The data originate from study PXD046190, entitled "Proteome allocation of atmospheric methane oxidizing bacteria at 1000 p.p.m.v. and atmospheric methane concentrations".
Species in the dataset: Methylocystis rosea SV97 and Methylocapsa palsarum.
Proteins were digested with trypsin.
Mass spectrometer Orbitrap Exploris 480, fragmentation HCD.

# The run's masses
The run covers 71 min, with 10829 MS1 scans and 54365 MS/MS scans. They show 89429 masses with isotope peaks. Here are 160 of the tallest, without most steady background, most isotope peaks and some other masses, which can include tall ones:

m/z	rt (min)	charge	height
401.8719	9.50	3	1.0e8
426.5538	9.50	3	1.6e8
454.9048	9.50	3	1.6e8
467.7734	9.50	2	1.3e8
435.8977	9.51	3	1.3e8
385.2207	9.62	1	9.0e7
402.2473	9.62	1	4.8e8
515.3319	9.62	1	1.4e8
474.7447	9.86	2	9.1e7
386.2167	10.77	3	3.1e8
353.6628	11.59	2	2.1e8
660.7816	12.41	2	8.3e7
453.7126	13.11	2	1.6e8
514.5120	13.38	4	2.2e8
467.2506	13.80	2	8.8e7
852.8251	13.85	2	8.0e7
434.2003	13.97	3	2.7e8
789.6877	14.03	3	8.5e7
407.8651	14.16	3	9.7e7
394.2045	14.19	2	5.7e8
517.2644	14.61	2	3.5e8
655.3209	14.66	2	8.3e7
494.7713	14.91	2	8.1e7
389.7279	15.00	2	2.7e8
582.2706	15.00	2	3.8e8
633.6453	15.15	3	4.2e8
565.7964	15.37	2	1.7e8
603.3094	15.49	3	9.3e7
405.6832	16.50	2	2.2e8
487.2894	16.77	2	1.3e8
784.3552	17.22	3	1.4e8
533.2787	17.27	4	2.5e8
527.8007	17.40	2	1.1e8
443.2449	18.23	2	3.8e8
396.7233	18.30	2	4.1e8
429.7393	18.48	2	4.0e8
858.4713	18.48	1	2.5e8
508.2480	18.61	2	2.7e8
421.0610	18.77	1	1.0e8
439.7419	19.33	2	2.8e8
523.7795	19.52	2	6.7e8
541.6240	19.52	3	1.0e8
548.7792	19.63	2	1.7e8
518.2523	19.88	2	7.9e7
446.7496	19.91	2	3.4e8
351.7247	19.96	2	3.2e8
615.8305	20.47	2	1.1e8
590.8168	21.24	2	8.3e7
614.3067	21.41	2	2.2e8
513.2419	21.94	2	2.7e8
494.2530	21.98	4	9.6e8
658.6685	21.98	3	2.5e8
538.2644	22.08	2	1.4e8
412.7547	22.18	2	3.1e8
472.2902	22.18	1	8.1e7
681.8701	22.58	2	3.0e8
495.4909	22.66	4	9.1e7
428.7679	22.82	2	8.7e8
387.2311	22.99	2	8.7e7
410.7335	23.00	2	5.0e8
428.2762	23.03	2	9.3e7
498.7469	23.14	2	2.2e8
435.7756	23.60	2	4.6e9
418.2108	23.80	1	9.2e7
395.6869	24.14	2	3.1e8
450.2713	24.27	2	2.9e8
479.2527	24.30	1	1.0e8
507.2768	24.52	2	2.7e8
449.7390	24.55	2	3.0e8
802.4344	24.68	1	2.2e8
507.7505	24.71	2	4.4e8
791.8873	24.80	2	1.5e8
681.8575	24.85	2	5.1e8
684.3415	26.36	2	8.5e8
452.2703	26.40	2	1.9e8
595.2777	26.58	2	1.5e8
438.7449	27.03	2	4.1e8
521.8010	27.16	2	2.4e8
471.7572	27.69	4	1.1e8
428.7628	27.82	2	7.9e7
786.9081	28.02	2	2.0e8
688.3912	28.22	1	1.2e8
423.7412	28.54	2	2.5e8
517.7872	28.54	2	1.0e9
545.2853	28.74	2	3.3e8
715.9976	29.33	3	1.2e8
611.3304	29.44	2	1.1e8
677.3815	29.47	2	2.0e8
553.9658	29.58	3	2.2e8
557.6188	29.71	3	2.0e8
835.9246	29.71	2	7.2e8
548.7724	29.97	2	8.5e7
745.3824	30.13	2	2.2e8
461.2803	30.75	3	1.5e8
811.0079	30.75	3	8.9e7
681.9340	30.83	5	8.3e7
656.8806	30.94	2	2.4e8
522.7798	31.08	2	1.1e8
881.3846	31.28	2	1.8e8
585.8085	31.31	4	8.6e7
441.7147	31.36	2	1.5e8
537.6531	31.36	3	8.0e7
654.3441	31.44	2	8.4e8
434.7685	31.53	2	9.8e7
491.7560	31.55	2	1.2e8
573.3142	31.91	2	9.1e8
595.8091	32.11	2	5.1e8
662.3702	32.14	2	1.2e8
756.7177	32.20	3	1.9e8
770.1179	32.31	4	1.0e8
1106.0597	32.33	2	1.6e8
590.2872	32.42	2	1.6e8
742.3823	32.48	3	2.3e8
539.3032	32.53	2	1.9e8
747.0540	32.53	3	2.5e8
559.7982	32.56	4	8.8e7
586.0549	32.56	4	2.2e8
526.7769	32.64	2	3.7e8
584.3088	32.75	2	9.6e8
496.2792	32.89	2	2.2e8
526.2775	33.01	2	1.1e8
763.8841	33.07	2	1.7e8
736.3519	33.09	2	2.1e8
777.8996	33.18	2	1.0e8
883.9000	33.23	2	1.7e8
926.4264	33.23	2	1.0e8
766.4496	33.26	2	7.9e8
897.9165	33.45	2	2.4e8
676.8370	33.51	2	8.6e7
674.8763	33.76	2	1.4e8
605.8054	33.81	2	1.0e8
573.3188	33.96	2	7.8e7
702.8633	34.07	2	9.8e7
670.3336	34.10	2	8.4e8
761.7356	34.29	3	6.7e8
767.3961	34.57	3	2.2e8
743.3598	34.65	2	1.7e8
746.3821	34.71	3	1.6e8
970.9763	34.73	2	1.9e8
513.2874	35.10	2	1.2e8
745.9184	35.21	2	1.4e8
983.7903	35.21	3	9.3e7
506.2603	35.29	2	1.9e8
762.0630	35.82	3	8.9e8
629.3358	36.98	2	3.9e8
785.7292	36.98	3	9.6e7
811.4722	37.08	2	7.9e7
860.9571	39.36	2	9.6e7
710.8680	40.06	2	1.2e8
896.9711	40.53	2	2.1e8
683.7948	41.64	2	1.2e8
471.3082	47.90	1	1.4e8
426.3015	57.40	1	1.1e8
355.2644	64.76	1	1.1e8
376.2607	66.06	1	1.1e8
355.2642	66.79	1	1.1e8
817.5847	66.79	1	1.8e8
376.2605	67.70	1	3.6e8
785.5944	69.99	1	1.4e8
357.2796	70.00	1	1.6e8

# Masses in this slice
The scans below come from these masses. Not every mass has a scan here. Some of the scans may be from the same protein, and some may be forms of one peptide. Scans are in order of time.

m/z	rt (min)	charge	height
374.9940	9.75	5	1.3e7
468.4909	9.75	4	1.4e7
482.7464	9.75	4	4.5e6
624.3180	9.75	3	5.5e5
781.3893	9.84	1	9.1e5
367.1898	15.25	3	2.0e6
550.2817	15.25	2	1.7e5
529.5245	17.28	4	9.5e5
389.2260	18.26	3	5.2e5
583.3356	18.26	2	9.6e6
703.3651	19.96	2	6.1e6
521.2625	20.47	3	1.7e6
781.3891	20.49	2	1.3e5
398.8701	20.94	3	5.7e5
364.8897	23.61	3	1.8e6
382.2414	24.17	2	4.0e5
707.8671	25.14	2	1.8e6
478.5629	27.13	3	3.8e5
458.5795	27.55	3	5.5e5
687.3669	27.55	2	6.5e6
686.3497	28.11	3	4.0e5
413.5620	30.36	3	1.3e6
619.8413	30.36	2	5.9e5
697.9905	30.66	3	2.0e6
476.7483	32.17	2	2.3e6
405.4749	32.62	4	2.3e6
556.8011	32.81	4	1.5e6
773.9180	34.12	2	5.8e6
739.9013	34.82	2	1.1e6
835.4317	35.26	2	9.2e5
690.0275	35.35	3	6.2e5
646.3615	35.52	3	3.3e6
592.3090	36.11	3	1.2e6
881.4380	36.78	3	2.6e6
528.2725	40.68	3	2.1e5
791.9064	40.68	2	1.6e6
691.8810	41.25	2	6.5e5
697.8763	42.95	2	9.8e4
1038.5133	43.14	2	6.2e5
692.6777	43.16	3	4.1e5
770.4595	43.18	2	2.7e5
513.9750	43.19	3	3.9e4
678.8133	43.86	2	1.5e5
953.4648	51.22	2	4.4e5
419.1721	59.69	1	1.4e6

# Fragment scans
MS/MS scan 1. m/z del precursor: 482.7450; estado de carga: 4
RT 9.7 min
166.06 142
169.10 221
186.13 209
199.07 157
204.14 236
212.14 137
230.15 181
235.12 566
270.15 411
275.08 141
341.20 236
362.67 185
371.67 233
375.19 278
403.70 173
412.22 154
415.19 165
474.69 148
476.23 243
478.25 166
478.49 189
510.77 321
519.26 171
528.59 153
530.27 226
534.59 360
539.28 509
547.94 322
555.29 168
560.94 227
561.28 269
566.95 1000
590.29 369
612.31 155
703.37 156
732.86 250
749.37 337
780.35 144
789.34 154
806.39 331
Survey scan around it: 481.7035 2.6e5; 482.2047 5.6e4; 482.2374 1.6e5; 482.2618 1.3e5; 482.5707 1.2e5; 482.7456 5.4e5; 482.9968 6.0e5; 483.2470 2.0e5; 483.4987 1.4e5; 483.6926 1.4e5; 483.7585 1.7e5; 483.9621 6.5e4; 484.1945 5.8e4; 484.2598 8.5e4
Interpretation: TKPHC(+57.02)NIGTIGHVD(+57.02)HGK
Assignment confidence: 35%
Also possible: TKPHC(+57.02)NIGTIGH(+57.02)VDHGK - 30%; TKPHC(+57.02)NIGTIGHVDH(+57.02)GK - 5%
Source protein: Elongation factor Tu (tuf, A0A3G8M6A1, Methylocystis rosea), if the peptide is right
Assigned peaks for the first candidate: 186.13 (y2-H2O), 204.14 (y2), 212.14 (b2-H2O), 230.15 (b2), 235.12 (internal PH), 275.08 (internal C(+57.02)N), 375.19 (y6++), 403.70 (y7++), 478.25 (precursor-H2O++++), 478.49 (precursor-NH3++++), 510.77 (y9++), 530.27 (y10-H2O++), 534.59 (y14+++), 539.28 (y10++), 566.95 (y15+++), 612.31 (y5), 732.86 (y13++), 749.37 (y6), 806.39 (y7)

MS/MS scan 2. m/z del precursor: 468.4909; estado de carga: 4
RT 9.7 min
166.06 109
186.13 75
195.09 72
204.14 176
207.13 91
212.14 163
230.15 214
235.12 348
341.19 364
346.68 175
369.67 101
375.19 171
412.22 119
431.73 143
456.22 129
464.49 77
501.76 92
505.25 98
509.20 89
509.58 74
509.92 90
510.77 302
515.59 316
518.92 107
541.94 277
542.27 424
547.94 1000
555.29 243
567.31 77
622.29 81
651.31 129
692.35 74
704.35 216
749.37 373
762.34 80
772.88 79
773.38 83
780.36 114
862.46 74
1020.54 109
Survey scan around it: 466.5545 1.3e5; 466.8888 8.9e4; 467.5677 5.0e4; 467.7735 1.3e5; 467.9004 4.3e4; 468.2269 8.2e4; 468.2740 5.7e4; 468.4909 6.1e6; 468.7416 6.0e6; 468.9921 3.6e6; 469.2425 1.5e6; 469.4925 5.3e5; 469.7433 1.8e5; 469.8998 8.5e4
Interpretation: TKPHC(+57.02)NIGTIGHVDHGK
Assignment confidence: 99%
Also possible: none in contention
Source protein: Elongation factor Tu (tuf, A0A3G8M6A1, Methylocystis rosea)
Assigned peaks: 186.13 (y2-H2O), 195.09 (internal GH), 204.14 (y2), 207.13 (internal PH-CO), 212.14 (b2-H2O), 230.15 (b2), 235.12 (internal PH), 341.19 (y3), 346.68 (y6++), 369.67 (b6++), 375.19 (y7++), 431.73 (y8++), 456.22 (y4), 501.76 (y10-H2O++), 505.25 (b9++), 509.20 (internal PHC(+57.02)N), 510.77 (y10++), 515.59 (y14+++), 547.94 (y15+++), 555.29 (y5), 567.31 (y11++), 692.35 (y6), 704.35 (y13++), 749.37 (y7), 772.88 (y14++), 773.38 (y14++ 13C), 862.46 (y8), 1020.54 (y10)

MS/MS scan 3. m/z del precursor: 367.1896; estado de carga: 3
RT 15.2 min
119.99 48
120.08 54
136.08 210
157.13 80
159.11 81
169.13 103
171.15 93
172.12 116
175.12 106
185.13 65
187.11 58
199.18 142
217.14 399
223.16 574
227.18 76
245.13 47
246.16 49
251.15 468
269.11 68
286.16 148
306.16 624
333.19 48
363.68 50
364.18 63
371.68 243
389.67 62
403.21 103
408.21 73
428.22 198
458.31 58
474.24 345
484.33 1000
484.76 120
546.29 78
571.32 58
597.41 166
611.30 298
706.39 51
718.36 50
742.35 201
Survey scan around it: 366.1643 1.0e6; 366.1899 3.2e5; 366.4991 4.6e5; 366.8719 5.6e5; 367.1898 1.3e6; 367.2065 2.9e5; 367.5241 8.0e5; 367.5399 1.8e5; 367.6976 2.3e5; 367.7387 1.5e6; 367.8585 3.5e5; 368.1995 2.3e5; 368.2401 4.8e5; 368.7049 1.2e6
Interpretation: MLLMHANNR
Assignment confidence: 99%
Also possible: none in contention
Source protein: Elongation factor G (fusA, A0A1I3YCM6)
Assigned peaks: 175.12 (y1), 217.14 (a2), 245.13 (b2), 306.16 (y5++), 371.68 (y6++), 403.21 (y3), 428.22 (y7++), 474.24 (y4), 484.76 (y8++), 611.30 (y5), 742.35 (y6)

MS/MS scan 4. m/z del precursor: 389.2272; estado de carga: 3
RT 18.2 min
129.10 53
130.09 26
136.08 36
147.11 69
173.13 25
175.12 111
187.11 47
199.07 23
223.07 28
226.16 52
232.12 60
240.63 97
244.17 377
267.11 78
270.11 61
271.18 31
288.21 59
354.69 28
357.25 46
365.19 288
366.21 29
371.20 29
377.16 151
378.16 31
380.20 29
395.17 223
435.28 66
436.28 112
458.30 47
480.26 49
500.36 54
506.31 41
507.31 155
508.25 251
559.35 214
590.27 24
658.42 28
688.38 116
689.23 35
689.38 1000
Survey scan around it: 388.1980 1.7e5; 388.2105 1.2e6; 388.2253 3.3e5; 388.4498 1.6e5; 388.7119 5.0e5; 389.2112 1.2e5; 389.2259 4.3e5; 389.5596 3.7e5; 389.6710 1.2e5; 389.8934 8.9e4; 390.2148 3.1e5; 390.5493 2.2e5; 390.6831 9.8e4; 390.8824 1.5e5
Interpretation: HEQIVTTLPK
Assignment confidence: 99%
Also possible: none in contention
Source protein: Large ribosomal subunit protein bL17 (rplQ, A0A1I3W858)
Assigned peaks: 129.10 (y1-H2O), 130.09 (y1-NH3), 147.11 (y1), 226.16 (y2-H2O), 244.17 (y2), 267.11 (b2), 271.18 (y5-H2O++), 354.69 (b6++), 357.25 (y3), 377.16 (b3-H2O), 395.17 (b3), 458.30 (y4), 480.26 (a4), 508.25 (b4), 559.35 (y5), 658.42 (y6)

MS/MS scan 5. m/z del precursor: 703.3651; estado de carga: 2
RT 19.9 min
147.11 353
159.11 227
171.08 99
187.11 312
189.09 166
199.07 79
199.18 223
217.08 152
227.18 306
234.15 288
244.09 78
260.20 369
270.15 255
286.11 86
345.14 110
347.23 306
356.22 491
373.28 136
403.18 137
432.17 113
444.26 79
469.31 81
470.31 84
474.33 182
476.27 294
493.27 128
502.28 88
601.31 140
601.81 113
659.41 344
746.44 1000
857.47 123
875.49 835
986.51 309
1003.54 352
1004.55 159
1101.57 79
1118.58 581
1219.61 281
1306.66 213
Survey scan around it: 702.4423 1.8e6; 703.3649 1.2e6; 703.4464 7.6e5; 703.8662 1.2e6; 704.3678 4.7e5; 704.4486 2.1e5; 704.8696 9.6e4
Interpretation: VSTDQESGQTILK
Assignment confidence: 99%
Also possible: none in contention
Source protein: Elongation factor G (fusA, A0A1I3YCM6)
Assigned peaks: 147.11 (y1), 159.11 (a2), 171.08 (internal ST-H2O), 187.11 (b2), 189.09 (internal ST), 199.07 (internal TD-H2O), 199.18 (internal IL-CO), 217.08 (internal TD), 227.18 (internal IL), 244.09 (internal DQ), 260.20 (y2), 270.15 (b3-H2O), 345.14 (internal TDQ), 373.28 (y3), 403.18 (b4), 432.17 (internal STDQ), 474.33 (y4), 493.27 (y9-H2O++), 502.28 (y9++), 601.31 (y11-H2O++), 601.81 (y11-NH3++), 659.41 (y6), 746.44 (y7), 857.47 (y8-H2O), 875.49 (y8), 986.51 (y9-NH3), 1003.54 (y9), 1118.58 (y10), 1219.61 (y11), 1306.66 (y12)

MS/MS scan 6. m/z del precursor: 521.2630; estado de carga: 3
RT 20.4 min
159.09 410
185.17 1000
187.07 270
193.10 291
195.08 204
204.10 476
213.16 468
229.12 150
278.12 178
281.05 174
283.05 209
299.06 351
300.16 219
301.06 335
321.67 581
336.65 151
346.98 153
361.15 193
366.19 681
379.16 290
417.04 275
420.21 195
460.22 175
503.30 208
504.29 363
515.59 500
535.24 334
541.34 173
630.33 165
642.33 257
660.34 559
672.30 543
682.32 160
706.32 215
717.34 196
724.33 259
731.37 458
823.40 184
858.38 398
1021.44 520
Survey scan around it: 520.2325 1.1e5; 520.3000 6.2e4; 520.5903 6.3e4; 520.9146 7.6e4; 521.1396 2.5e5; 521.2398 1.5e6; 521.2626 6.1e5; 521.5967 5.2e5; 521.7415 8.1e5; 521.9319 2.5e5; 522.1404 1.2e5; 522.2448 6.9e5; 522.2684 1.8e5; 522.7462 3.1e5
Interpretation: KADLIYWHN(+0.98)GSEK
Assignment confidence: 99%
Also possible: none in contention
Source protein: Probable periplasmic serine endoprotease DegP-like (SAMN05444581_10838, A0A1I3ZMM6)
Assigned peaks: 159.09 (imm(W)), 300.16 (internal ADL), 336.65 (y6++), 420.21 (y4), 515.59 (precursor-NH3+++), 535.24 (y5), 541.34 (b5), 672.30 (y6), 717.34 (y12++), 858.38 (y7), 1021.44 (y8)

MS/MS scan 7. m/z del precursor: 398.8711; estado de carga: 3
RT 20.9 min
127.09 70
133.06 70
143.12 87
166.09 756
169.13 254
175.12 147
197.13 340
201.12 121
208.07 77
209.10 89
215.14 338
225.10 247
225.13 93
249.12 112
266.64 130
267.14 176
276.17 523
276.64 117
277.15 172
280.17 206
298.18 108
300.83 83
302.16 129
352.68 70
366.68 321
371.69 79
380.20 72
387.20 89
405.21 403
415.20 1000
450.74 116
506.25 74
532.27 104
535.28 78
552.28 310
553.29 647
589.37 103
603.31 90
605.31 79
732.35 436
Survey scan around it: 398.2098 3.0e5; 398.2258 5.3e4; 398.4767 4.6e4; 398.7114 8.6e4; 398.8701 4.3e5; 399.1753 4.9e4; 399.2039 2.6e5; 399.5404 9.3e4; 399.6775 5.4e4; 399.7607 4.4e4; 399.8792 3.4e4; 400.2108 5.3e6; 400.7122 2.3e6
Interpretation: SHGIHAEPVTF
Assignment confidence: 99%
Also possible: none in contention
Source protein: Adenylosuccinate lyase (SAMN05444581_108132, A0A1I3ZRW2)
Assigned peaks: 166.09 (y1), 169.13 (internal PV-CO), 197.13 (internal PV), 201.12 (internal VT), 209.10 (internal HA), 225.10 (b2), 249.12 (y2-H2O), 266.64 (b5++), 267.14 (y2), 280.17 (internal PVT-H2O), 298.18 (internal PVT), 302.16 (b6++), 366.68 (b7++), 415.20 (b8++), 532.27 (b5), 603.31 (b6), 732.35 (b7)

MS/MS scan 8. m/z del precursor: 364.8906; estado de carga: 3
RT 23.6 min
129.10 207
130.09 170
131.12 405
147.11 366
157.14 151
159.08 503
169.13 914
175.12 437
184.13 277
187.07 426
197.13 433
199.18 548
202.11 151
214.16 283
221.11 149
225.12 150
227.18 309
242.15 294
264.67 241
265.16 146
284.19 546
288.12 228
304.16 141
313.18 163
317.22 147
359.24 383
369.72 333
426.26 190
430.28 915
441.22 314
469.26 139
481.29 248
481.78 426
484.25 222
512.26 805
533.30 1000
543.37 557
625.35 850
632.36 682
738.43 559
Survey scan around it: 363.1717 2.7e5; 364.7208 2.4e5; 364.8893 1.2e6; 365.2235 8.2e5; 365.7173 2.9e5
Interpretation: LQILLAHER
Assignment confidence: 99%
Also possible: none in contention
Source protein: Cell division topological specificity factor (minE, A0ABX6EH56, Methylocystis rosea)
Assigned peaks: 175.12 (y1), 214.16 (a2), 221.11 (y3++), 225.12 (b2-NH3), 242.15 (b2), 304.16 (y2), 313.18 (y5++), 369.72 (y6++), 426.26 (y7++), 441.22 (y3), 481.29 (y8-H2O++), 481.78 (y8-NH3++), 512.26 (y4), 625.35 (y5), 738.43 (y6)

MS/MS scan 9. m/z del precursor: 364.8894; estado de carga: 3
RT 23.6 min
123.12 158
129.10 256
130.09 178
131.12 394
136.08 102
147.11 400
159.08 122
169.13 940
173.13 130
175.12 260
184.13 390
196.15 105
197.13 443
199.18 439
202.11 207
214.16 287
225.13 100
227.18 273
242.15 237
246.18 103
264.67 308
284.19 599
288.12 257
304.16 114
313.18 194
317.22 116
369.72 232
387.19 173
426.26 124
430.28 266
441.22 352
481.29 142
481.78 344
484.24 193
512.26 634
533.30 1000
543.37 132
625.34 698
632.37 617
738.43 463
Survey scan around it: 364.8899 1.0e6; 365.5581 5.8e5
The same precursor as scan 8 and at about the same time. Shared peaks include that scan's y2, y3, y4, y5, y5++, y6, y6++ and y7++.
Interpretation: LQILLAHER
Assignment confidence: 99%
Also possible: none in contention
Source protein: Cell division topological specificity factor (minE, A0ABX6EH56, Methylocystis rosea)
Assigned peaks: 175.12 (y1), 214.16 (a2), 225.13 (b2-NH3), 242.15 (b2), 304.16 (y2), 313.18 (y5++), 369.72 (y6++), 426.26 (y7++), 441.22 (y3), 481.29 (y8-H2O++), 481.78 (y8-NH3++), 512.26 (y4), 625.34 (y5), 738.43 (y6)

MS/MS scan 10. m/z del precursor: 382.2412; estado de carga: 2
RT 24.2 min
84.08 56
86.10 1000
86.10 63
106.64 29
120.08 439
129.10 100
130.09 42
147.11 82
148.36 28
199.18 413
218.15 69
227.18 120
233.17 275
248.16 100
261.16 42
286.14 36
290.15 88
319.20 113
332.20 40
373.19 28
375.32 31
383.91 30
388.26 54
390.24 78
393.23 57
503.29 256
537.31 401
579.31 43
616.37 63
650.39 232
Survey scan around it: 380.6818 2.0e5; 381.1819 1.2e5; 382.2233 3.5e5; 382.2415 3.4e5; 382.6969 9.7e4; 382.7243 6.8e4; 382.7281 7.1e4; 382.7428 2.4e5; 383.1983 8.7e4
Interpretation: ILFAATK
Assignment confidence: 99%
Also possible: none in contention
Source protein: YcjX family protein (SAMN05444581_10358, A0A1I3XE02)
Assigned peaks: 84.08 (imm(K-NH3)), 86.10 (imm(L/I)), 120.08 (imm(F)), 129.10 (y1-H2O), 130.09 (y1-NH3), 147.11 (y1), 199.18 (a2), 227.18 (b2), 233.17 (internal LF-CO), 248.16 (y2), 261.16 (internal LF), 290.15 (internal FAA), 319.20 (y3), 390.24 (y4), 537.31 (y5), 650.39 (y6)

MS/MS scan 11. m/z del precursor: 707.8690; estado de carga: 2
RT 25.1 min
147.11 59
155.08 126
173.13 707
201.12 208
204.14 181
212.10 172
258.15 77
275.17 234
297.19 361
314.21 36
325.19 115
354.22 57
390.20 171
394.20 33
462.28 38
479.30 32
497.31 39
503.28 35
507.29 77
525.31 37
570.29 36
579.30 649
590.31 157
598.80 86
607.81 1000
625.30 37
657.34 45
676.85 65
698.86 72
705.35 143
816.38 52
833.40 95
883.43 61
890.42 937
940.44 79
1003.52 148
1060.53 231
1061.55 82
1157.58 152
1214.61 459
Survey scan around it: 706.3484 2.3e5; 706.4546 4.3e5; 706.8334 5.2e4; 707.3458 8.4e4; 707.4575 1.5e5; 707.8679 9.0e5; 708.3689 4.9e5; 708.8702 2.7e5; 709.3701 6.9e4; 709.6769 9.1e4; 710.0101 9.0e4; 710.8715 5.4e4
Interpretation: TVGPGLGQDSIDAGK
Assignment confidence: 99%
Also possible: none in contention
Source protein: Protein translocase subunit SecD (secD, A0A1I3XYP5)
Assigned peaks: 147.11 (y1), 155.08 (internal GP), 173.13 (a2), 201.12 (b2), 204.14 (y2), 212.10 (internal GPG), 258.15 (b3), 275.17 (y3), 325.19 (internal GPGL), 390.20 (y4), 497.31 (a6), 503.28 (y5), 507.29 (b6-H2O), 525.31 (b6), 570.29 (y12-H2O++), 579.30 (y12++), 590.31 (y6), 598.80 (y13-H2O++), 607.81 (y13++), 657.34 (y14++), 698.86 (precursor-H2O++), 705.35 (y7), 816.38 (y8-NH3), 833.40 (y8), 890.42 (y9), 1003.52 (y10), 1060.53 (y11), 1157.58 (y12), 1214.61 (y13)

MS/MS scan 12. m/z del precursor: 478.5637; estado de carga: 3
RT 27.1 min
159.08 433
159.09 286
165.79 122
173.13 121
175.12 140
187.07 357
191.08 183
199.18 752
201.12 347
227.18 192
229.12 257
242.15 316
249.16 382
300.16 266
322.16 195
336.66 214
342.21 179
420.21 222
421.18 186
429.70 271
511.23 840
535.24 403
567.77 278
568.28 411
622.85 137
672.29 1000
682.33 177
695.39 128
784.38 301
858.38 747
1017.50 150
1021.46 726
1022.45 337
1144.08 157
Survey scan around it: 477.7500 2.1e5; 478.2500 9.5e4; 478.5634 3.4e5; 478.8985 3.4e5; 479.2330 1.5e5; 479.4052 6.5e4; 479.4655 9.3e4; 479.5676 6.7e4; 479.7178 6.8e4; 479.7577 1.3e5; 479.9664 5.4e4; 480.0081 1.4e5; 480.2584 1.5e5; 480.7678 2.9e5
Relative to scan 6, the neutral mass is about 128.10 Da lighter. The peaks in common include that scan's y4, y5, y6, y6++, y7 and y8.
Interpretation: ADLIYWHN(+0.98)GSEK
Assignment confidence: 99%
Also possible: none in contention
Source protein: Probable periplasmic serine endoprotease DegP-like (SAMN05444581_10838, A0A1I3ZMM6)
Assigned peaks: 159.08 (a2), 159.09 (imm(W)), 187.07 (b2), 199.18 (internal LI-CO), 201.12 (internal DL-CO), 227.18 (internal LI), 229.12 (internal DL), 300.16 (b3), 336.66 (y6++), 342.21 (internal DLI), 420.21 (y4), 421.18 (y7-NH3++), 429.70 (y7++), 511.23 (y8++), 535.24 (y5), 567.77 (y9++), 672.29 (y6), 858.38 (y7), 1021.46 (y8)

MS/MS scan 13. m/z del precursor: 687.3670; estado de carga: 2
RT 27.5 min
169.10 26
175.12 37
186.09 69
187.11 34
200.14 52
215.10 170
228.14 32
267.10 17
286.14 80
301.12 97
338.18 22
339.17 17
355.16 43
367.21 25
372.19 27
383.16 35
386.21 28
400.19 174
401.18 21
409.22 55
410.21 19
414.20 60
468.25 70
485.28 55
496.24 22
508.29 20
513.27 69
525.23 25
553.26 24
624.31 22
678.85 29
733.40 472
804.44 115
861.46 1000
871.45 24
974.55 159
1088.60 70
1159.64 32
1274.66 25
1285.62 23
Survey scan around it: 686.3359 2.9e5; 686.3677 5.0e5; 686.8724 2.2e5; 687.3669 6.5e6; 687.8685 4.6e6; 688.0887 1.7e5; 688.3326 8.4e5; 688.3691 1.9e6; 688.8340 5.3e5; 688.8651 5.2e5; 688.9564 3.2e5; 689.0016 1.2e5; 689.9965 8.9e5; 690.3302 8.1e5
Interpretation: VDANIGAPQVAYR
Assignment confidence: 99%
Also possible: none in contention
Source protein: Elongation factor G (fusA, A0A1I3YCM6)
Assigned peaks: 169.10 (internal AP), 175.12 (y1), 186.09 (internal AN), 187.11 (a2), 200.14 (internal NI-CO), 215.10 (b2), 228.14 (internal NI), 286.14 (b3), 301.12 (internal DAN), 338.18 (y2), 367.21 (y6++), 372.19 (a4), 383.16 (b4-NH3), 400.19 (b4), 409.22 (y3), 414.20 (internal DANI), 485.28 (a5), 496.24 (b5-NH3), 508.29 (y4), 513.27 (b5), 553.26 (b6-NH3), 624.31 (b7-NH3), 678.85 (precursor-NH3++), 733.40 (y6), 804.44 (y7), 861.46 (y8), 974.55 (y9), 1088.60 (y10), 1159.64 (y11), 1274.66 (y12)

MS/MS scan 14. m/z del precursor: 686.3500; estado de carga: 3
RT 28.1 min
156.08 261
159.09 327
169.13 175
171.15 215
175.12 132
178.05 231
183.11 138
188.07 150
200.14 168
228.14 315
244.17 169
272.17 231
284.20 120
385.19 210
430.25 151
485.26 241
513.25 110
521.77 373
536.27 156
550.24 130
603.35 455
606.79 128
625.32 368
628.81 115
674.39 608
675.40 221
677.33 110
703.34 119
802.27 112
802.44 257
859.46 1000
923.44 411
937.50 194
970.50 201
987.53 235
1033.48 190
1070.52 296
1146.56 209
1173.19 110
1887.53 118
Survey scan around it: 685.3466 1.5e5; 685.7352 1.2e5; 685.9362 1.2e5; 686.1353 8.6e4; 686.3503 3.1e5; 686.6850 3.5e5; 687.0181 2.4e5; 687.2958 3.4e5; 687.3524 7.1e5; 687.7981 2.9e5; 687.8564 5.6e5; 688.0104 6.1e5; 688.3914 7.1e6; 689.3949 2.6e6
Interpretation: IM(+15.99)VHQPSGGFQGQASDILR
Assignment confidence: 80%
Also possible: IMVH(+15.99)QPSGGFQGQASDILR - 10%
Source protein: ATP-dependent Clp protease proteolytic subunit (clpP, A0A1I3X1P5)
Assigned peaks for the first candidate: 175.12 (y1), 385.19 (internal QGQA), 485.26 (y9-H2O++), 603.35 (y5), 625.32 (b5), 674.39 (y6), 802.44 (y7), 859.46 (y8), 923.44 (b9), 970.50 (y9-NH3), 987.53 (y9), 1070.52 (b10)

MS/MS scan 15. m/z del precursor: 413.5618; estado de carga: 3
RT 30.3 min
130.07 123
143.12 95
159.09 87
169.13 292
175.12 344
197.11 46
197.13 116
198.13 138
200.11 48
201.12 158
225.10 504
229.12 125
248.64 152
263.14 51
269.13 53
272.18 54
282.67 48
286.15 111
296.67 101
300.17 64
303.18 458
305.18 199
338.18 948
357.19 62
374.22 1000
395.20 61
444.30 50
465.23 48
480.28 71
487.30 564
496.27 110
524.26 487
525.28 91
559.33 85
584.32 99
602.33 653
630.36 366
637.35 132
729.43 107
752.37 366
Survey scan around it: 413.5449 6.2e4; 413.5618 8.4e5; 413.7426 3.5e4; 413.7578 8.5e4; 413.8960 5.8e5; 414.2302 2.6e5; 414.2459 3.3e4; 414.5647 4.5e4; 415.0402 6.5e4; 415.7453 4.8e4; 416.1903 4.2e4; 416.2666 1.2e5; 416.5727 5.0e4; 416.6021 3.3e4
Interpretation: SHLWIDLAQR
Assignment confidence: 99%
Also possible: none in contention
Source protein: Serine--glyoxylate aminotransferase (SAMN05444581_10176, A0A1I3VS56)
Assigned peaks: 159.09 (imm(W)), 175.12 (y1), 197.11 (a2), 200.11 (internal AQ), 201.12 (internal ID-CO), 225.10 (b2), 229.12 (internal ID), 286.15 (y2-NH3), 303.18 (y2), 338.18 (b3), 357.19 (y3-NH3), 374.22 (y3), 487.30 (y4), 496.27 (a4), 524.26 (b4), 584.32 (y5-H2O), 602.33 (y5), 637.35 (b5), 752.37 (b6)

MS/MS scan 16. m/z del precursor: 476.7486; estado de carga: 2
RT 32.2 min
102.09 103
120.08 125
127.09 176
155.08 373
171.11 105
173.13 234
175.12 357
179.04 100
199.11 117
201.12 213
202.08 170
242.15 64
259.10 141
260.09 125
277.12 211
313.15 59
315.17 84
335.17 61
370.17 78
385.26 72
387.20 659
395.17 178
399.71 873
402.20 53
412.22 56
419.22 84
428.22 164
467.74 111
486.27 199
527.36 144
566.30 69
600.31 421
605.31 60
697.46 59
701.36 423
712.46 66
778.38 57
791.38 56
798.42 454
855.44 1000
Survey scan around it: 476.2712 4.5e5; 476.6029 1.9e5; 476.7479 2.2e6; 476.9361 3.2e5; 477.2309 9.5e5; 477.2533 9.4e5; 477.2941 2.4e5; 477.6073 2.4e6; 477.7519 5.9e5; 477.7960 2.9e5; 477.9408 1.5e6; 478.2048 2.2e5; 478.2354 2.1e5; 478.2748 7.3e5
Interpretation: PGPTNVPDR
Assignment confidence: 99%
Also possible: none in contention
Source protein: Serine--glyoxylate aminotransferase (SAMN05444581_10176, A0A1I3VS56)
Assigned peaks: 127.09 (a2), 155.08 (b2), 171.11 (internal PT-CO), 175.12 (y1), 199.11 (internal PT), 313.15 (internal PTN), 315.17 (internal TNV), 335.17 (b4-H2O), 370.17 (y3-NH3), 387.20 (y3), 399.71 (y7++), 412.22 (internal PTNV), 419.22 (y8-H2O++), 428.22 (y8++), 467.74 (precursor-H2O++), 486.27 (y4), 566.30 (b6), 600.31 (y5), 701.36 (y6), 778.38 (b8), 798.42 (y7), 855.44 (y8)

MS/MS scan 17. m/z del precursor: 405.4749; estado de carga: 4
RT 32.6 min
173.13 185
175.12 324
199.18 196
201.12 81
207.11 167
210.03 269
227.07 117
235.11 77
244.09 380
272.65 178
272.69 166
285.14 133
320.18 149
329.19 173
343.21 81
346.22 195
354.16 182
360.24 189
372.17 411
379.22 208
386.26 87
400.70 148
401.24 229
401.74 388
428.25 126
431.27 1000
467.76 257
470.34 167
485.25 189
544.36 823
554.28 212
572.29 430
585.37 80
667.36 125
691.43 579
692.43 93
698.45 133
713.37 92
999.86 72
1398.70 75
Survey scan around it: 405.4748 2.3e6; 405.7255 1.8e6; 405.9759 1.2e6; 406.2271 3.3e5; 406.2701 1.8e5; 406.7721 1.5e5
Interpretation: SFHLSLDQFLAK(+57.02)R
Assignment confidence: 90%
Also possible: none in contention
Source protein: Membrane-bound lytic murein transglycosylase B (SAMN05444581_108170, A0A1I3ZUC4)
Assigned peaks: 173.13 (internal LS-CO), 175.12 (y1), 201.12 (internal LS), 207.11 (a2), 235.11 (b2), 244.09 (internal DQ), 272.69 (y4++), 285.14 (internal FH), 343.21 (y2-NH3), 346.22 (y5++), 354.16 (b3-H2O), 360.24 (y2), 372.17 (b3), 400.70 (b7++), 401.74 (y6-NH3++), 431.27 (y3), 467.76 (y7++), 485.25 (b4), 544.36 (y4), 554.28 (b5-H2O), 572.29 (b5), 667.36 (b6-H2O), 691.43 (y5)

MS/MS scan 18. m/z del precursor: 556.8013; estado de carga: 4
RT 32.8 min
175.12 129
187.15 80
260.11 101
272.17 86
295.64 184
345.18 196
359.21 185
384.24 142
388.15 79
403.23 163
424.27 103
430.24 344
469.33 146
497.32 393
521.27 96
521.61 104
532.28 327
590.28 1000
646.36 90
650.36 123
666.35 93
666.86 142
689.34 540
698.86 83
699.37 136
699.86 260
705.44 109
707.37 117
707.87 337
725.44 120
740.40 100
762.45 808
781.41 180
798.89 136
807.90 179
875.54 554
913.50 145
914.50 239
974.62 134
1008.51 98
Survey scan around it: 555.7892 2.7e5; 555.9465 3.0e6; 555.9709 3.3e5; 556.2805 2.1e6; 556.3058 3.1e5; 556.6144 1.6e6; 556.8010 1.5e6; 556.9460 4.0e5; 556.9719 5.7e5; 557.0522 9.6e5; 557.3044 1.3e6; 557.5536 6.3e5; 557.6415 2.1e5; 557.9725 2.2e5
Interpretation: RLNIIDTPGHVDFTIEVER
Assignment confidence: 99%
Also possible: none in contention
Source protein: Elongation factor G (fusA, A0A1I3YCM6)
Assigned peaks: 175.12 (y1), 384.24 (b3), 403.23 (y3), 469.33 (a4), 497.32 (b4), 532.28 (y4), 666.35 (b12++), 666.86 (b12++ 13C), 699.86 (y12++), 725.44 (b6), 781.41 (b14-H2O++), 798.89 (y14-H2O++), 807.90 (y14++), 1008.51 (y8)

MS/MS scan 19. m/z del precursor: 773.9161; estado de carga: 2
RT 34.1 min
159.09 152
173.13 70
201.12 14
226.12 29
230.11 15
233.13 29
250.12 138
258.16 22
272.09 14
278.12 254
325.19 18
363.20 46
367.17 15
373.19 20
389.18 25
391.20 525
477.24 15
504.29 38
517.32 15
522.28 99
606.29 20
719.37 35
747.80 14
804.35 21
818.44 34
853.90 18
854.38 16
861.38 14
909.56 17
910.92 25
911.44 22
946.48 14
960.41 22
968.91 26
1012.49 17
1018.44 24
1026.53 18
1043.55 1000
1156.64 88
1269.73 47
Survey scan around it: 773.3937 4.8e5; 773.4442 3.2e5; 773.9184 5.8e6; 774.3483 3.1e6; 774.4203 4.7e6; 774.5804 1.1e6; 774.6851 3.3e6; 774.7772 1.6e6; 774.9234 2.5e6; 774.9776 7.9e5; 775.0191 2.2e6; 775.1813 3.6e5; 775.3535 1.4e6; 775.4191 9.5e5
Interpretation: NYLIPQVIENTSR
Assignment confidence: 99%
Also possible: none in contention
Source protein: ATP-dependent Clp protease proteolytic subunit (clpP, A0A1I3X1P5)
Assigned peaks: 226.12 (internal PQ), 250.12 (a2), 278.12 (b2), 325.19 (internal PQV), 363.20 (y3), 373.19 (b3-H2O), 391.20 (b3), 477.24 (y4), 504.29 (b4), 522.28 (y9++), 606.29 (y5), 719.37 (y6), 818.44 (y7), 1026.53 (y9-NH3), 1043.55 (y9), 1156.64 (y10), 1269.73 (y11)

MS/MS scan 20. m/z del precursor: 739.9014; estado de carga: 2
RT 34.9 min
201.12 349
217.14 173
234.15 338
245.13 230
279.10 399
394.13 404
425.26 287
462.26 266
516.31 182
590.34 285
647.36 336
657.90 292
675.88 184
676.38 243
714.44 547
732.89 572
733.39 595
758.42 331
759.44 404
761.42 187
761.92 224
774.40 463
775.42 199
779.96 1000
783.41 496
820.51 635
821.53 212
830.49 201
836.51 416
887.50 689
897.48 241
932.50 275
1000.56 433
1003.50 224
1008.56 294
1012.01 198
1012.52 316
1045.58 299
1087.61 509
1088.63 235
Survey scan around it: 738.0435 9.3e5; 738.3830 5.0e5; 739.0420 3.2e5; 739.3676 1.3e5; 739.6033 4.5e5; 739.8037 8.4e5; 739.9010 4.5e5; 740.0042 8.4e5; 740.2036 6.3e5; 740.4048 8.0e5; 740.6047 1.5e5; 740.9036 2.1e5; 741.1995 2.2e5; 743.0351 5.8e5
Interpretation: YN(+0.98)ISLGAGLSQVAGK
Assignment confidence: 80%
Also possible: none in contention
Source protein: Serine--glyoxylate aminotransferase (SAMN05444581_10176, A0A1I3VS56), if the peptide is right
Assigned peaks: 279.10 (b2), 759.44 (y8), 887.50 (y10), 1000.56 (y11), 1087.61 (y12)

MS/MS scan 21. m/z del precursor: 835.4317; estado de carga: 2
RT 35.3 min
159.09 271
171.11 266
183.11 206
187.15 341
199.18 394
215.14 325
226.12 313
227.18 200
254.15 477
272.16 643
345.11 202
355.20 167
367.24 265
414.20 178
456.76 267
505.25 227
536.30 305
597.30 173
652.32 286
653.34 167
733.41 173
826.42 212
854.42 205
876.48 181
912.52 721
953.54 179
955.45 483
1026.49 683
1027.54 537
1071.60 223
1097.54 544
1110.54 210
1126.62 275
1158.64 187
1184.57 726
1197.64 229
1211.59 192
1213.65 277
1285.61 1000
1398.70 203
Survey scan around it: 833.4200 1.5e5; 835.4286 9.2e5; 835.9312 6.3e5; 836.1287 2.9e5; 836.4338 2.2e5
Interpretation: GITITSAATTTFWN(+0.98)GK
Assignment confidence: 90%
Also possible: none in contention
Source protein: Elongation factor G (fusA, A0A1I3YCM6)
Assigned peaks: 159.09 (imm(W)), 171.11 (b2), 187.15 (internal IT-CO), 215.14 (internal IT), 254.15 (b3-H2O), 272.16 (b3), 367.24 (b4-H2O), 505.25 (y4), 652.32 (y5), 826.42 (precursor-H2O++), 854.42 (y7), 955.45 (y8), 1026.49 (y9), 1097.54 (y10), 1184.57 (y11), 1285.61 (y12), 1398.70 (y13)

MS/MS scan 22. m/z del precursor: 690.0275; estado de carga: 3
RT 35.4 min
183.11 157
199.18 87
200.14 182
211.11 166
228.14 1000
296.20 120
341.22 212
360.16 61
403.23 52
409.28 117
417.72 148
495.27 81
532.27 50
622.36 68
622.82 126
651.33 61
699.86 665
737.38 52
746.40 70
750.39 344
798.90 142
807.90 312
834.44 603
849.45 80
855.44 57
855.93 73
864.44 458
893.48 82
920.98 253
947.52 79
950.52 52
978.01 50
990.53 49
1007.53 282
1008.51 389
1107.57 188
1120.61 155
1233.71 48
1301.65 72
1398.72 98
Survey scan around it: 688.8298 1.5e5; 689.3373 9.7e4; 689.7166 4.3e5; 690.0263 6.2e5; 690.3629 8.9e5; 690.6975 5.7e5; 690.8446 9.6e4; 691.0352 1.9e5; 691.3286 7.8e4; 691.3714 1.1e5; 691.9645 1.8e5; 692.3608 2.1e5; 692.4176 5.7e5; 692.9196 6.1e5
Relative to scan 18, this peptide measures about 156.12 Da lighter. The peaks in common include scan 18's y3, y4, y8, y12++ and y14++.
Interpretation: LNIIDTPGHVDFTIEVER
Assignment confidence: 90%
Also possible: none in contention
Source protein: Elongation factor G (fusA, A0A1I3YCM6)
Assigned peaks: 200.14 (a2), 211.11 (b2-NH3), 228.14 (b2), 341.22 (b3), 403.23 (y3), 532.27 (y4), 622.82 (y10++), 651.33 (y11++), 699.86 (y12++), 746.40 (y6), 750.39 (y13++), 798.90 (y14-H2O++), 807.90 (y14++), 855.44 (y15-H2O++), 855.93 (y15-NH3++), 864.44 (y15++), 893.48 (y7), 920.98 (y16++), 978.01 (y17++), 1008.51 (y8), 1107.57 (y9), 1301.65 (y11), 1398.72 (y12)

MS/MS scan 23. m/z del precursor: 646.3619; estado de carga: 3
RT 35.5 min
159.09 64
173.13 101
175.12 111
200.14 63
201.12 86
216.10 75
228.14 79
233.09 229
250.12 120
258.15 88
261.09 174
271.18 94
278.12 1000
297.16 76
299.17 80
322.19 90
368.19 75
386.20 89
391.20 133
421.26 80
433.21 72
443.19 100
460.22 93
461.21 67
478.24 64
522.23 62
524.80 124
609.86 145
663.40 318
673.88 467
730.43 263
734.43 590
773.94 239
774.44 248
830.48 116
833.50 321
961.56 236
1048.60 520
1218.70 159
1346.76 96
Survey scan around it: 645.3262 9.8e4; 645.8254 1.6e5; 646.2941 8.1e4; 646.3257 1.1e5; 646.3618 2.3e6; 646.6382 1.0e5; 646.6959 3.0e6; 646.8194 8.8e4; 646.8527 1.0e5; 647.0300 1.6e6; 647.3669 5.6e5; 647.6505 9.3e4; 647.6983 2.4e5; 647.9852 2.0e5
Interpretation: YNISLGAGLSQVAGK(+57.02)VFR
Assignment confidence: 75%
Also possible: none in contention
Source protein: Serine--glyoxylate aminotransferase (SAMN05444581_10176, A0A1I3VS56), if the peptide is right
Assigned peaks: 173.13 (internal IS-CO), 175.12 (y1), 200.14 (internal NI-CO), 201.12 (internal IS), 216.10 (internal SQ), 228.14 (internal NI), 250.12 (a2), 258.15 (internal SLG), 261.09 (b2-NH3), 278.12 (b2), 299.17 (internal QVA), 322.19 (y2), 386.20 (internal GLSQ), 391.20 (b3), 421.26 (y3), 460.22 (b4-H2O), 461.21 (b4-NH3), 478.24 (b4), 524.80 (y9++), 609.86 (y11++), 663.40 (y5), 673.88 (y13++), 730.43 (y14++), 734.43 (y6), 773.94 (y15++), 774.44 (y15++ 13C), 830.48 (y16++), 833.50 (y7), 961.56 (y8), 1048.60 (y9), 1218.70 (y11), 1346.76 (y13)

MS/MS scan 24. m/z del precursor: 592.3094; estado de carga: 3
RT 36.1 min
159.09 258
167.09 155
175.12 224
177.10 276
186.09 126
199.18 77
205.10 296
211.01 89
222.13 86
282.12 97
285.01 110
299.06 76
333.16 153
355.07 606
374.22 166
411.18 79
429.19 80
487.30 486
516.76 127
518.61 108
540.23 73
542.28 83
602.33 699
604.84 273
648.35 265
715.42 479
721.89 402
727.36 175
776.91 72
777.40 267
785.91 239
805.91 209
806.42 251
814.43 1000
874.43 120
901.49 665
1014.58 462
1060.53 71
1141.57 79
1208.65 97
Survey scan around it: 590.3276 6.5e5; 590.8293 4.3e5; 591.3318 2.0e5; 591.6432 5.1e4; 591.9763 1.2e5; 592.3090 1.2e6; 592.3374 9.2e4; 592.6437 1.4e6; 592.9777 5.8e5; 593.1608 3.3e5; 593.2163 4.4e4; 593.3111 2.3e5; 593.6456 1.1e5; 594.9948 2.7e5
Against scan 15, this peptide measures about 536.24 Da heavier. The peaks in common include scan 15's y1, y3, y4 and y5. Moved by the same mass: scan 15's b3 to 874.43 (b7 here).
Interpretation: FGQFSH(+57.02)LWIDLAQR
Assignment confidence: 90%
Also possible: none in contention
Source protein: Serine--glyoxylate aminotransferase (SAMN05444581_10176, A0A1I3VS56)
Assigned peaks: 159.09 (imm(W)), 175.12 (y1), 177.10 (a2), 186.09 (internal GQ), 205.10 (b2), 282.12 (internal SH(+57.02)), 333.16 (b3), 374.22 (y3), 411.18 (internal FSH(+57.02)-H2O), 429.19 (internal FSH(+57.02)), 487.30 (y4), 542.28 (internal FSH(+57.02)L), 602.33 (y5), 604.84 (y9++), 648.35 (y10++), 715.42 (y6), 721.89 (y11++), 776.91 (y12-H2O++), 777.40 (y12-NH3++), 785.91 (y12++), 805.91 (y13-NH3++), 806.42 (y13-NH3++ 13C), 814.43 (y13++), 874.43 (b7), 901.49 (y7), 1014.58 (y8), 1208.65 (y9)

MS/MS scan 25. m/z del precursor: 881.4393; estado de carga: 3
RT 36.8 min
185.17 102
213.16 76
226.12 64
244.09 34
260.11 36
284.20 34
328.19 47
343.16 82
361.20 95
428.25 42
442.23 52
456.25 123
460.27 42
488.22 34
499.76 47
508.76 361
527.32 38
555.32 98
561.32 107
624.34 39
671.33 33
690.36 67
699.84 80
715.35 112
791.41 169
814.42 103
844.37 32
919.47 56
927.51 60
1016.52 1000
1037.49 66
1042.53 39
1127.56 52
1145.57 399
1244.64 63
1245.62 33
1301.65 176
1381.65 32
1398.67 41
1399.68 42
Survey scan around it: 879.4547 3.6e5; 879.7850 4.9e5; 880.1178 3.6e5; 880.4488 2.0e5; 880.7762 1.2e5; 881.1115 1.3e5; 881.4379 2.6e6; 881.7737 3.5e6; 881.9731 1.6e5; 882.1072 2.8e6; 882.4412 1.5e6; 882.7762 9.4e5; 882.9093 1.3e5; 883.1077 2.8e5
Interpretation: VLDGAVC(+57.02)VLDGNQGVEPQTETVWR
Assignment confidence: 99%
Also possible: none in contention
Source protein: Elongation factor G (fusA, A0A1I3YCM6)
Assigned peaks: 185.17 (a2), 213.16 (b2), 226.12 (internal PQ), 244.09 (internal DGA), 260.11 (internal VC(+57.02)), 328.19 (b3), 343.16 (internal DGAV), 361.20 (y2), 428.25 (a5), 456.25 (b5), 460.27 (y3), 488.22 (internal C(+57.02)VLD), 499.76 (y8-H2O++), 508.76 (y8++), 527.32 (a6), 555.32 (b6), 561.32 (y4), 690.36 (y5), 715.35 (b7), 791.41 (y6), 814.42 (b8), 919.47 (y7), 927.51 (b9), 1016.52 (y8), 1042.53 (b10), 1127.56 (y9-H2O), 1145.57 (y9), 1244.64 (y10), 1301.65 (y11), 1381.65 (b14-NH3), 1398.67 (b14)

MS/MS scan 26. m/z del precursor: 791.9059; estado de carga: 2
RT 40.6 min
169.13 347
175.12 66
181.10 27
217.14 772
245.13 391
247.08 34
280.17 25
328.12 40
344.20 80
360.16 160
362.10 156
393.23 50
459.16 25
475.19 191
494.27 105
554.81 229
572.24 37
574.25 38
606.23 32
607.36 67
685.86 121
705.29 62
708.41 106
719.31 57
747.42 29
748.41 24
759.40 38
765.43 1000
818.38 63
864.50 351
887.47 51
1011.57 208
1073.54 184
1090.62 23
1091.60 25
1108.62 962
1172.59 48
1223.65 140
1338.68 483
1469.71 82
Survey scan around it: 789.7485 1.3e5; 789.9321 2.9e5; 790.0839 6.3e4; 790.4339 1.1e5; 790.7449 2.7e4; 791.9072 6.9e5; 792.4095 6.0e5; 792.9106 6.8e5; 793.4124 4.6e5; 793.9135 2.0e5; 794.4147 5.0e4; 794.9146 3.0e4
Interpretation: IMDDPFVGTITFAR
Assignment confidence: 99%
Also possible: none in contention
Source protein: Elongation factor G (fusA, A0A1I3YCM6)
Assigned peaks: 175.12 (y1), 217.14 (a2), 245.13 (b2), 247.08 (internal MD), 328.12 (internal DDP), 344.20 (internal PFV), 360.16 (b3), 362.10 (internal MDD), 393.23 (y3), 459.16 (internal MDDP), 475.19 (b4), 494.27 (y4), 554.81 (y10++), 572.24 (b5), 607.36 (y5), 708.41 (y6), 719.31 (b6), 747.42 (y7-H2O), 748.41 (y7-NH3), 765.43 (y7), 818.38 (b7), 864.50 (y8), 1011.57 (y9), 1091.60 (y10-NH3), 1108.62 (y10), 1223.65 (y11), 1338.68 (y12), 1469.71 (y13)

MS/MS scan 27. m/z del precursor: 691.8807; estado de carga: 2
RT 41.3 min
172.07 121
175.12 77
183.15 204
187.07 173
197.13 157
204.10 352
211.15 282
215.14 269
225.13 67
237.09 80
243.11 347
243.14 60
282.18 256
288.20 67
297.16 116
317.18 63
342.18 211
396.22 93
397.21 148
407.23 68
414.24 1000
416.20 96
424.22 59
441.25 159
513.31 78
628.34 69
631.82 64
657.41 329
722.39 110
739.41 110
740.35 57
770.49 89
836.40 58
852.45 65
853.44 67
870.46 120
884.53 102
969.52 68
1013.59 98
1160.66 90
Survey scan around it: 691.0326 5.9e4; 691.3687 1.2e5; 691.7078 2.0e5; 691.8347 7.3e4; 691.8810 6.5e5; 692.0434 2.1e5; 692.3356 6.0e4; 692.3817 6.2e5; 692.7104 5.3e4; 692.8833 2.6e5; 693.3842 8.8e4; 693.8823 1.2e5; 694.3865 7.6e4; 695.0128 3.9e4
Interpretation: GNAVVINAMVPLAN
Assignment confidence: 99%
Also possible: none in contention
Source protein: Elongation factor G (fusA, A0A1I3YCM6)
Assigned peaks: 172.07 (b2), 183.15 (internal PL-CO), 187.07 (y2-NH3), 197.13 (internal VP), 204.10 (y2), 211.15 (internal PL), 243.11 (b3), 282.18 (internal PLA), 317.18 (y3), 342.18 (b4), 397.21 (y4-NH3), 414.24 (y4), 416.20 (internal NAMV), 424.22 (b5-NH3), 441.25 (b5), 513.31 (y5), 722.39 (b8-NH3), 739.41 (b8), 852.45 (b9-H2O), 853.44 (b9-NH3), 870.46 (b9), 969.52 (b10)

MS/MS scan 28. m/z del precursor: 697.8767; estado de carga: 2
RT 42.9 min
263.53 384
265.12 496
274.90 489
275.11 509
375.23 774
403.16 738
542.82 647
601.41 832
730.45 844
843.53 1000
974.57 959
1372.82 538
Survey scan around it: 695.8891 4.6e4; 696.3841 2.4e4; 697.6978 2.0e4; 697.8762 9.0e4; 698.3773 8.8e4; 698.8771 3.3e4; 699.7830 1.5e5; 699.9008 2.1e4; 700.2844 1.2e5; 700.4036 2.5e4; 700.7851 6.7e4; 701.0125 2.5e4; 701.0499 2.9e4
Interpretation: EYQMLELLSLR
Assignment confidence: 99%
Also possible: none in contention
Source protein: Cell cycle response regulator CtrA (EHO51_01805, A0A3G8M359, Methylocystis rosea)
Assigned peaks: 265.12 (a2), 275.11 (b2-H2O), 375.23 (y3), 403.16 (b3-H2O), 542.82 (y9-H2O++), 601.41 (y5), 730.45 (y6), 843.53 (y7), 974.57 (y8)

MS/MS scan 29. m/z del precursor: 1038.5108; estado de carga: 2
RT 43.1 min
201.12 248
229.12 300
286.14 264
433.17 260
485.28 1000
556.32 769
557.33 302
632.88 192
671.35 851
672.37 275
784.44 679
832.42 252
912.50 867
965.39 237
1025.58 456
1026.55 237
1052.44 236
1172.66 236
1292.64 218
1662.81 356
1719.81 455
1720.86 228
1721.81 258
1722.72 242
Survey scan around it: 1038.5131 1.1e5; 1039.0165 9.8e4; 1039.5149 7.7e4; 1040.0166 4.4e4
Interpretation: DIGAGPYDDFLQIDAPVNR
Assignment confidence: 99%
Also possible: none in contention
Source protein: Probable periplasmic serine endoprotease DegP-like (SAMN05444581_10838, A0A1I3ZMM6)
Assigned peaks: 201.12 (a2), 229.12 (b2), 286.14 (b3), 433.17 (internal GPYD), 485.28 (y4), 556.32 (y5), 671.35 (y6), 784.44 (y7), 912.50 (y8), 1025.58 (y9), 1172.66 (y10), 1662.81 (y14), 1719.81 (y15)

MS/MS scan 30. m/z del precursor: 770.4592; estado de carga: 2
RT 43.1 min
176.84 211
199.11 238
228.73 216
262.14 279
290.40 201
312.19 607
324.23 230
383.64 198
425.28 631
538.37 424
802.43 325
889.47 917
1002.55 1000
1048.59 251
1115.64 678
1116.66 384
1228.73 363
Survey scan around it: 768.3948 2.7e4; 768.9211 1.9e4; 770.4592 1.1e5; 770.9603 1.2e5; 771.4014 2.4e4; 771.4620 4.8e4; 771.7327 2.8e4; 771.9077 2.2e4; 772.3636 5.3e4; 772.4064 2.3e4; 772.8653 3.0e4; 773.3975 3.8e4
Interpretation: TPILILSGLAGIEDK
Assignment confidence: 99%
Also possible: none in contention
Source protein: Cell cycle response regulator CtrA (EHO51_01805, A0A3G8M359, Methylocystis rosea)
Assigned peaks: 199.11 (b2), 262.14 (y2), 312.19 (b3), 324.23 (internal PIL), 425.28 (b4), 538.37 (b5), 802.43 (y8), 889.47 (y9), 1002.55 (y10), 1115.64 (y11), 1228.73 (y12)

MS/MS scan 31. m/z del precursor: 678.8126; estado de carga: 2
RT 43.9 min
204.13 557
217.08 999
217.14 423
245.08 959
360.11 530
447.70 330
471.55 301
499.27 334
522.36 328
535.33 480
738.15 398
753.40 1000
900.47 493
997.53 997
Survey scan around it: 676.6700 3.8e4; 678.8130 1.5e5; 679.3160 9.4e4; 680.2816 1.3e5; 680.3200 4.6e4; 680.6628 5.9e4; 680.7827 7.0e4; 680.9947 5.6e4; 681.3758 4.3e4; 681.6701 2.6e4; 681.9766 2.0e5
Interpretation: unknown

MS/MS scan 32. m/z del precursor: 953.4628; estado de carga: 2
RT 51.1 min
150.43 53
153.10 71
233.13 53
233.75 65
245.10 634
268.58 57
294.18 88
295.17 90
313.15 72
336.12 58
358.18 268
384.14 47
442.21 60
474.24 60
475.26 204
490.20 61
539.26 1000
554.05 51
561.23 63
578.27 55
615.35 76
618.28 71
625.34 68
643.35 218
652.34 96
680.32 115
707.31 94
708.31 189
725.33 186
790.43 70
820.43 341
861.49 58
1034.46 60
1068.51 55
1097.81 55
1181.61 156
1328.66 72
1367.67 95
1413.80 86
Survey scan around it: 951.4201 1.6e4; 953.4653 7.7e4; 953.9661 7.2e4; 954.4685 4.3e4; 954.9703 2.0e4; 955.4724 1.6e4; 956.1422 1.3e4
Interpretation: ANATGYFPYTPALPM(+15.99)LY
Assignment confidence: 85%
Also possible: none in contention
Source protein: Serine--glyoxylate aminotransferase (SAMN05444581_10176, A0A1I3VS56)
Assigned peaks: 245.10 (internal PM(+15.99)), 295.17 (y2), 358.18 (internal LPM(+15.99)), 475.26 (y4-CH4SO), 539.26 (y4), 561.23 (b6-NH3), 578.27 (b6), 643.35 (internal PYTPAL), 652.34 (y5), 707.31 (b7-H2O), 708.31 (b7-NH3), 725.33 (b7), 820.43 (y7), 1181.61 (y10), 1328.66 (y11), 1367.67 (b13)

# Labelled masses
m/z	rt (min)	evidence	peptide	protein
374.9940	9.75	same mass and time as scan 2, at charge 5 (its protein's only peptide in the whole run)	TKPHC(+57.02)NIGTIGHVDHGK	tuf (rests on one peptide)
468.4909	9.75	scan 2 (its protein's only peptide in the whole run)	TKPHC(+57.02)NIGTIGHVDHGK	tuf (rests on one peptide)
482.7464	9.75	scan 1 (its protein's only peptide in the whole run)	TKPHC(+57.02)NIGTIGHVD(+57.02)HGK (only a guess)	tuf, if the peptide is right (rests on one peptide)
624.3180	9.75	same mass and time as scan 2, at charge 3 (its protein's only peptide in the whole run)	TKPHC(+57.02)NIGTIGHVDHGK	tuf (rests on one peptide)
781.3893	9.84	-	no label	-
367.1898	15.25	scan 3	MLLMHANNR	fusA
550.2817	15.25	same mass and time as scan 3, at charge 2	MLLMHANNR	fusA
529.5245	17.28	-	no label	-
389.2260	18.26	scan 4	HEQIVTTLPK	rplQ
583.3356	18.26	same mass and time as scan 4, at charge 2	HEQIVTTLPK	rplQ
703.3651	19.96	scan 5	VSTDQESGQTILK	fusA
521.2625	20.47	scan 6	KADLIYWHN(+0.98)GSEK	Probable periplasmic serine endoprotease DegP-like (A0A1I3ZMM6)
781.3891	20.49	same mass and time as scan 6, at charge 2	KADLIYWHN(+0.98)GSEK	Probable periplasmic serine endoprotease DegP-like (A0A1I3ZMM6)
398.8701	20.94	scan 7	SHGIHAEPVTF	Adenylosuccinate lyase (A0A1I3ZRW2)
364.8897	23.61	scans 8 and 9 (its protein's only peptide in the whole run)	LQILLAHER	minE (rests on one peptide)
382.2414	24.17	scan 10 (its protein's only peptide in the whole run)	ILFAATK	YcjX family protein (A0A1I3XE02) (rests on one peptide)
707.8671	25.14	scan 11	TVGPGLGQDSIDAGK	secD
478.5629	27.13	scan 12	ADLIYWHN(+0.98)GSEK	Probable periplasmic serine endoprotease DegP-like (A0A1I3ZMM6)
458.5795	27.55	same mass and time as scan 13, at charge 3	VDANIGAPQVAYR	fusA
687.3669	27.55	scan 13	VDANIGAPQVAYR	fusA
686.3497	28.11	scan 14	IM(+15.99)VHQPSGGFQGQASDILR (site uncertain)	clpP
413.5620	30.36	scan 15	SHLWIDLAQR	Serine--glyoxylate aminotransferase (A0A1I3VS56)
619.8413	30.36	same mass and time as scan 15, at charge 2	SHLWIDLAQR	Serine--glyoxylate aminotransferase (A0A1I3VS56)
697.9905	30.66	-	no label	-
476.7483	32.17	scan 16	PGPTNVPDR	Serine--glyoxylate aminotransferase (A0A1I3VS56)
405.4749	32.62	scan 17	SFHLSLDQFLAK(+57.02)R	Membrane-bound lytic murein transglycosylase B (A0A1I3ZUC4)
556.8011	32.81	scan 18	RLNIIDTPGHVDFTIEVER	fusA
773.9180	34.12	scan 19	NYLIPQVIENTSR	clpP
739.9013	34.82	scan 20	YN(+0.98)ISLGAGLSQVAGK (uncertain)	Serine--glyoxylate aminotransferase (A0A1I3VS56), if the peptide is right
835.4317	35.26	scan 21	GITITSAATTTFWN(+0.98)GK	fusA
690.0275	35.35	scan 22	LNIIDTPGHVDFTIEVER	fusA
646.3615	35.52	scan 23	YNISLGAGLSQVAGK(+57.02)VFR (uncertain)	Serine--glyoxylate aminotransferase (A0A1I3VS56), if the peptide is right
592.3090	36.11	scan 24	FGQFSH(+57.02)LWIDLAQR	Serine--glyoxylate aminotransferase (A0A1I3VS56)
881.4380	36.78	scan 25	VLDGAVC(+57.02)VLDGNQGVEPQTETVWR	fusA
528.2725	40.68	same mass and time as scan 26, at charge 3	IMDDPFVGTITFAR	fusA
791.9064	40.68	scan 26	IMDDPFVGTITFAR	fusA
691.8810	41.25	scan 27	GNAVVINAMVPLAN	fusA
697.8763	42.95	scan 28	EYQMLELLSLR	Cell cycle response regulator CtrA (A0A3G8M359)
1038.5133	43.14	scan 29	DIGAGPYDDFLQIDAPVNR	Probable periplasmic serine endoprotease DegP-like (A0A1I3ZMM6)
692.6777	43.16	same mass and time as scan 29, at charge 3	DIGAGPYDDFLQIDAPVNR	Probable periplasmic serine endoprotease DegP-like (A0A1I3ZMM6)
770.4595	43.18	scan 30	TPILILSGLAGIEDK	Cell cycle response regulator CtrA (A0A3G8M359)
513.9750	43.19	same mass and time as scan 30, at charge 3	TPILILSGLAGIEDK	Cell cycle response regulator CtrA (A0A3G8M359)
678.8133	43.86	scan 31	no label	-
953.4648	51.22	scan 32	ANATGYFPYTPALPM(+15.99)LY	Serine--glyoxylate aminotransferase (A0A1I3VS56)
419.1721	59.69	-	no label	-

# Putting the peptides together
- Scans 3, 5, 13, 18, 21, 22, 25, 26 and 27: 9 peptides of Elongation factor G (fusA, A0A1I3YCM6). These scans cover residues 60-94, 98-121, 316-329, 355-363, 439-451, 471-483 and 637-650 of its 691 residues.
- Scans 6, 12 and 29: 3 peptides of Probable periplasmic serine endoprotease DegP-like (SAMN05444581_10838, A0A1I3ZMM6). These scans cover residues 231-249 and 378-390 of its 510 residues.
- Scans 14 and 19: 2 peptides of ATP-dependent Clp protease proteolytic subunit (clpP, A0A1I3X1P5). These scans cover residues 12-24 and 131-149 of its 214 residues.
- Scans 15, 16, 24 and 32: 4 peptides of Serine--glyoxylate aminotransferase (SAMN05444581_10176, A0A1I3VS56). These scans cover residues 10-18, 87-100 and 235-251 of its 397 residues. Scans 20 and 23 may belong here too.
- Scans 28 and 30: 2 peptides of Cell cycle response regulator CtrA (EHO51_01805, A0A3G8M359, Methylocystis rosea). These scans cover residues 73-87 and 154-164 of its 233 residues.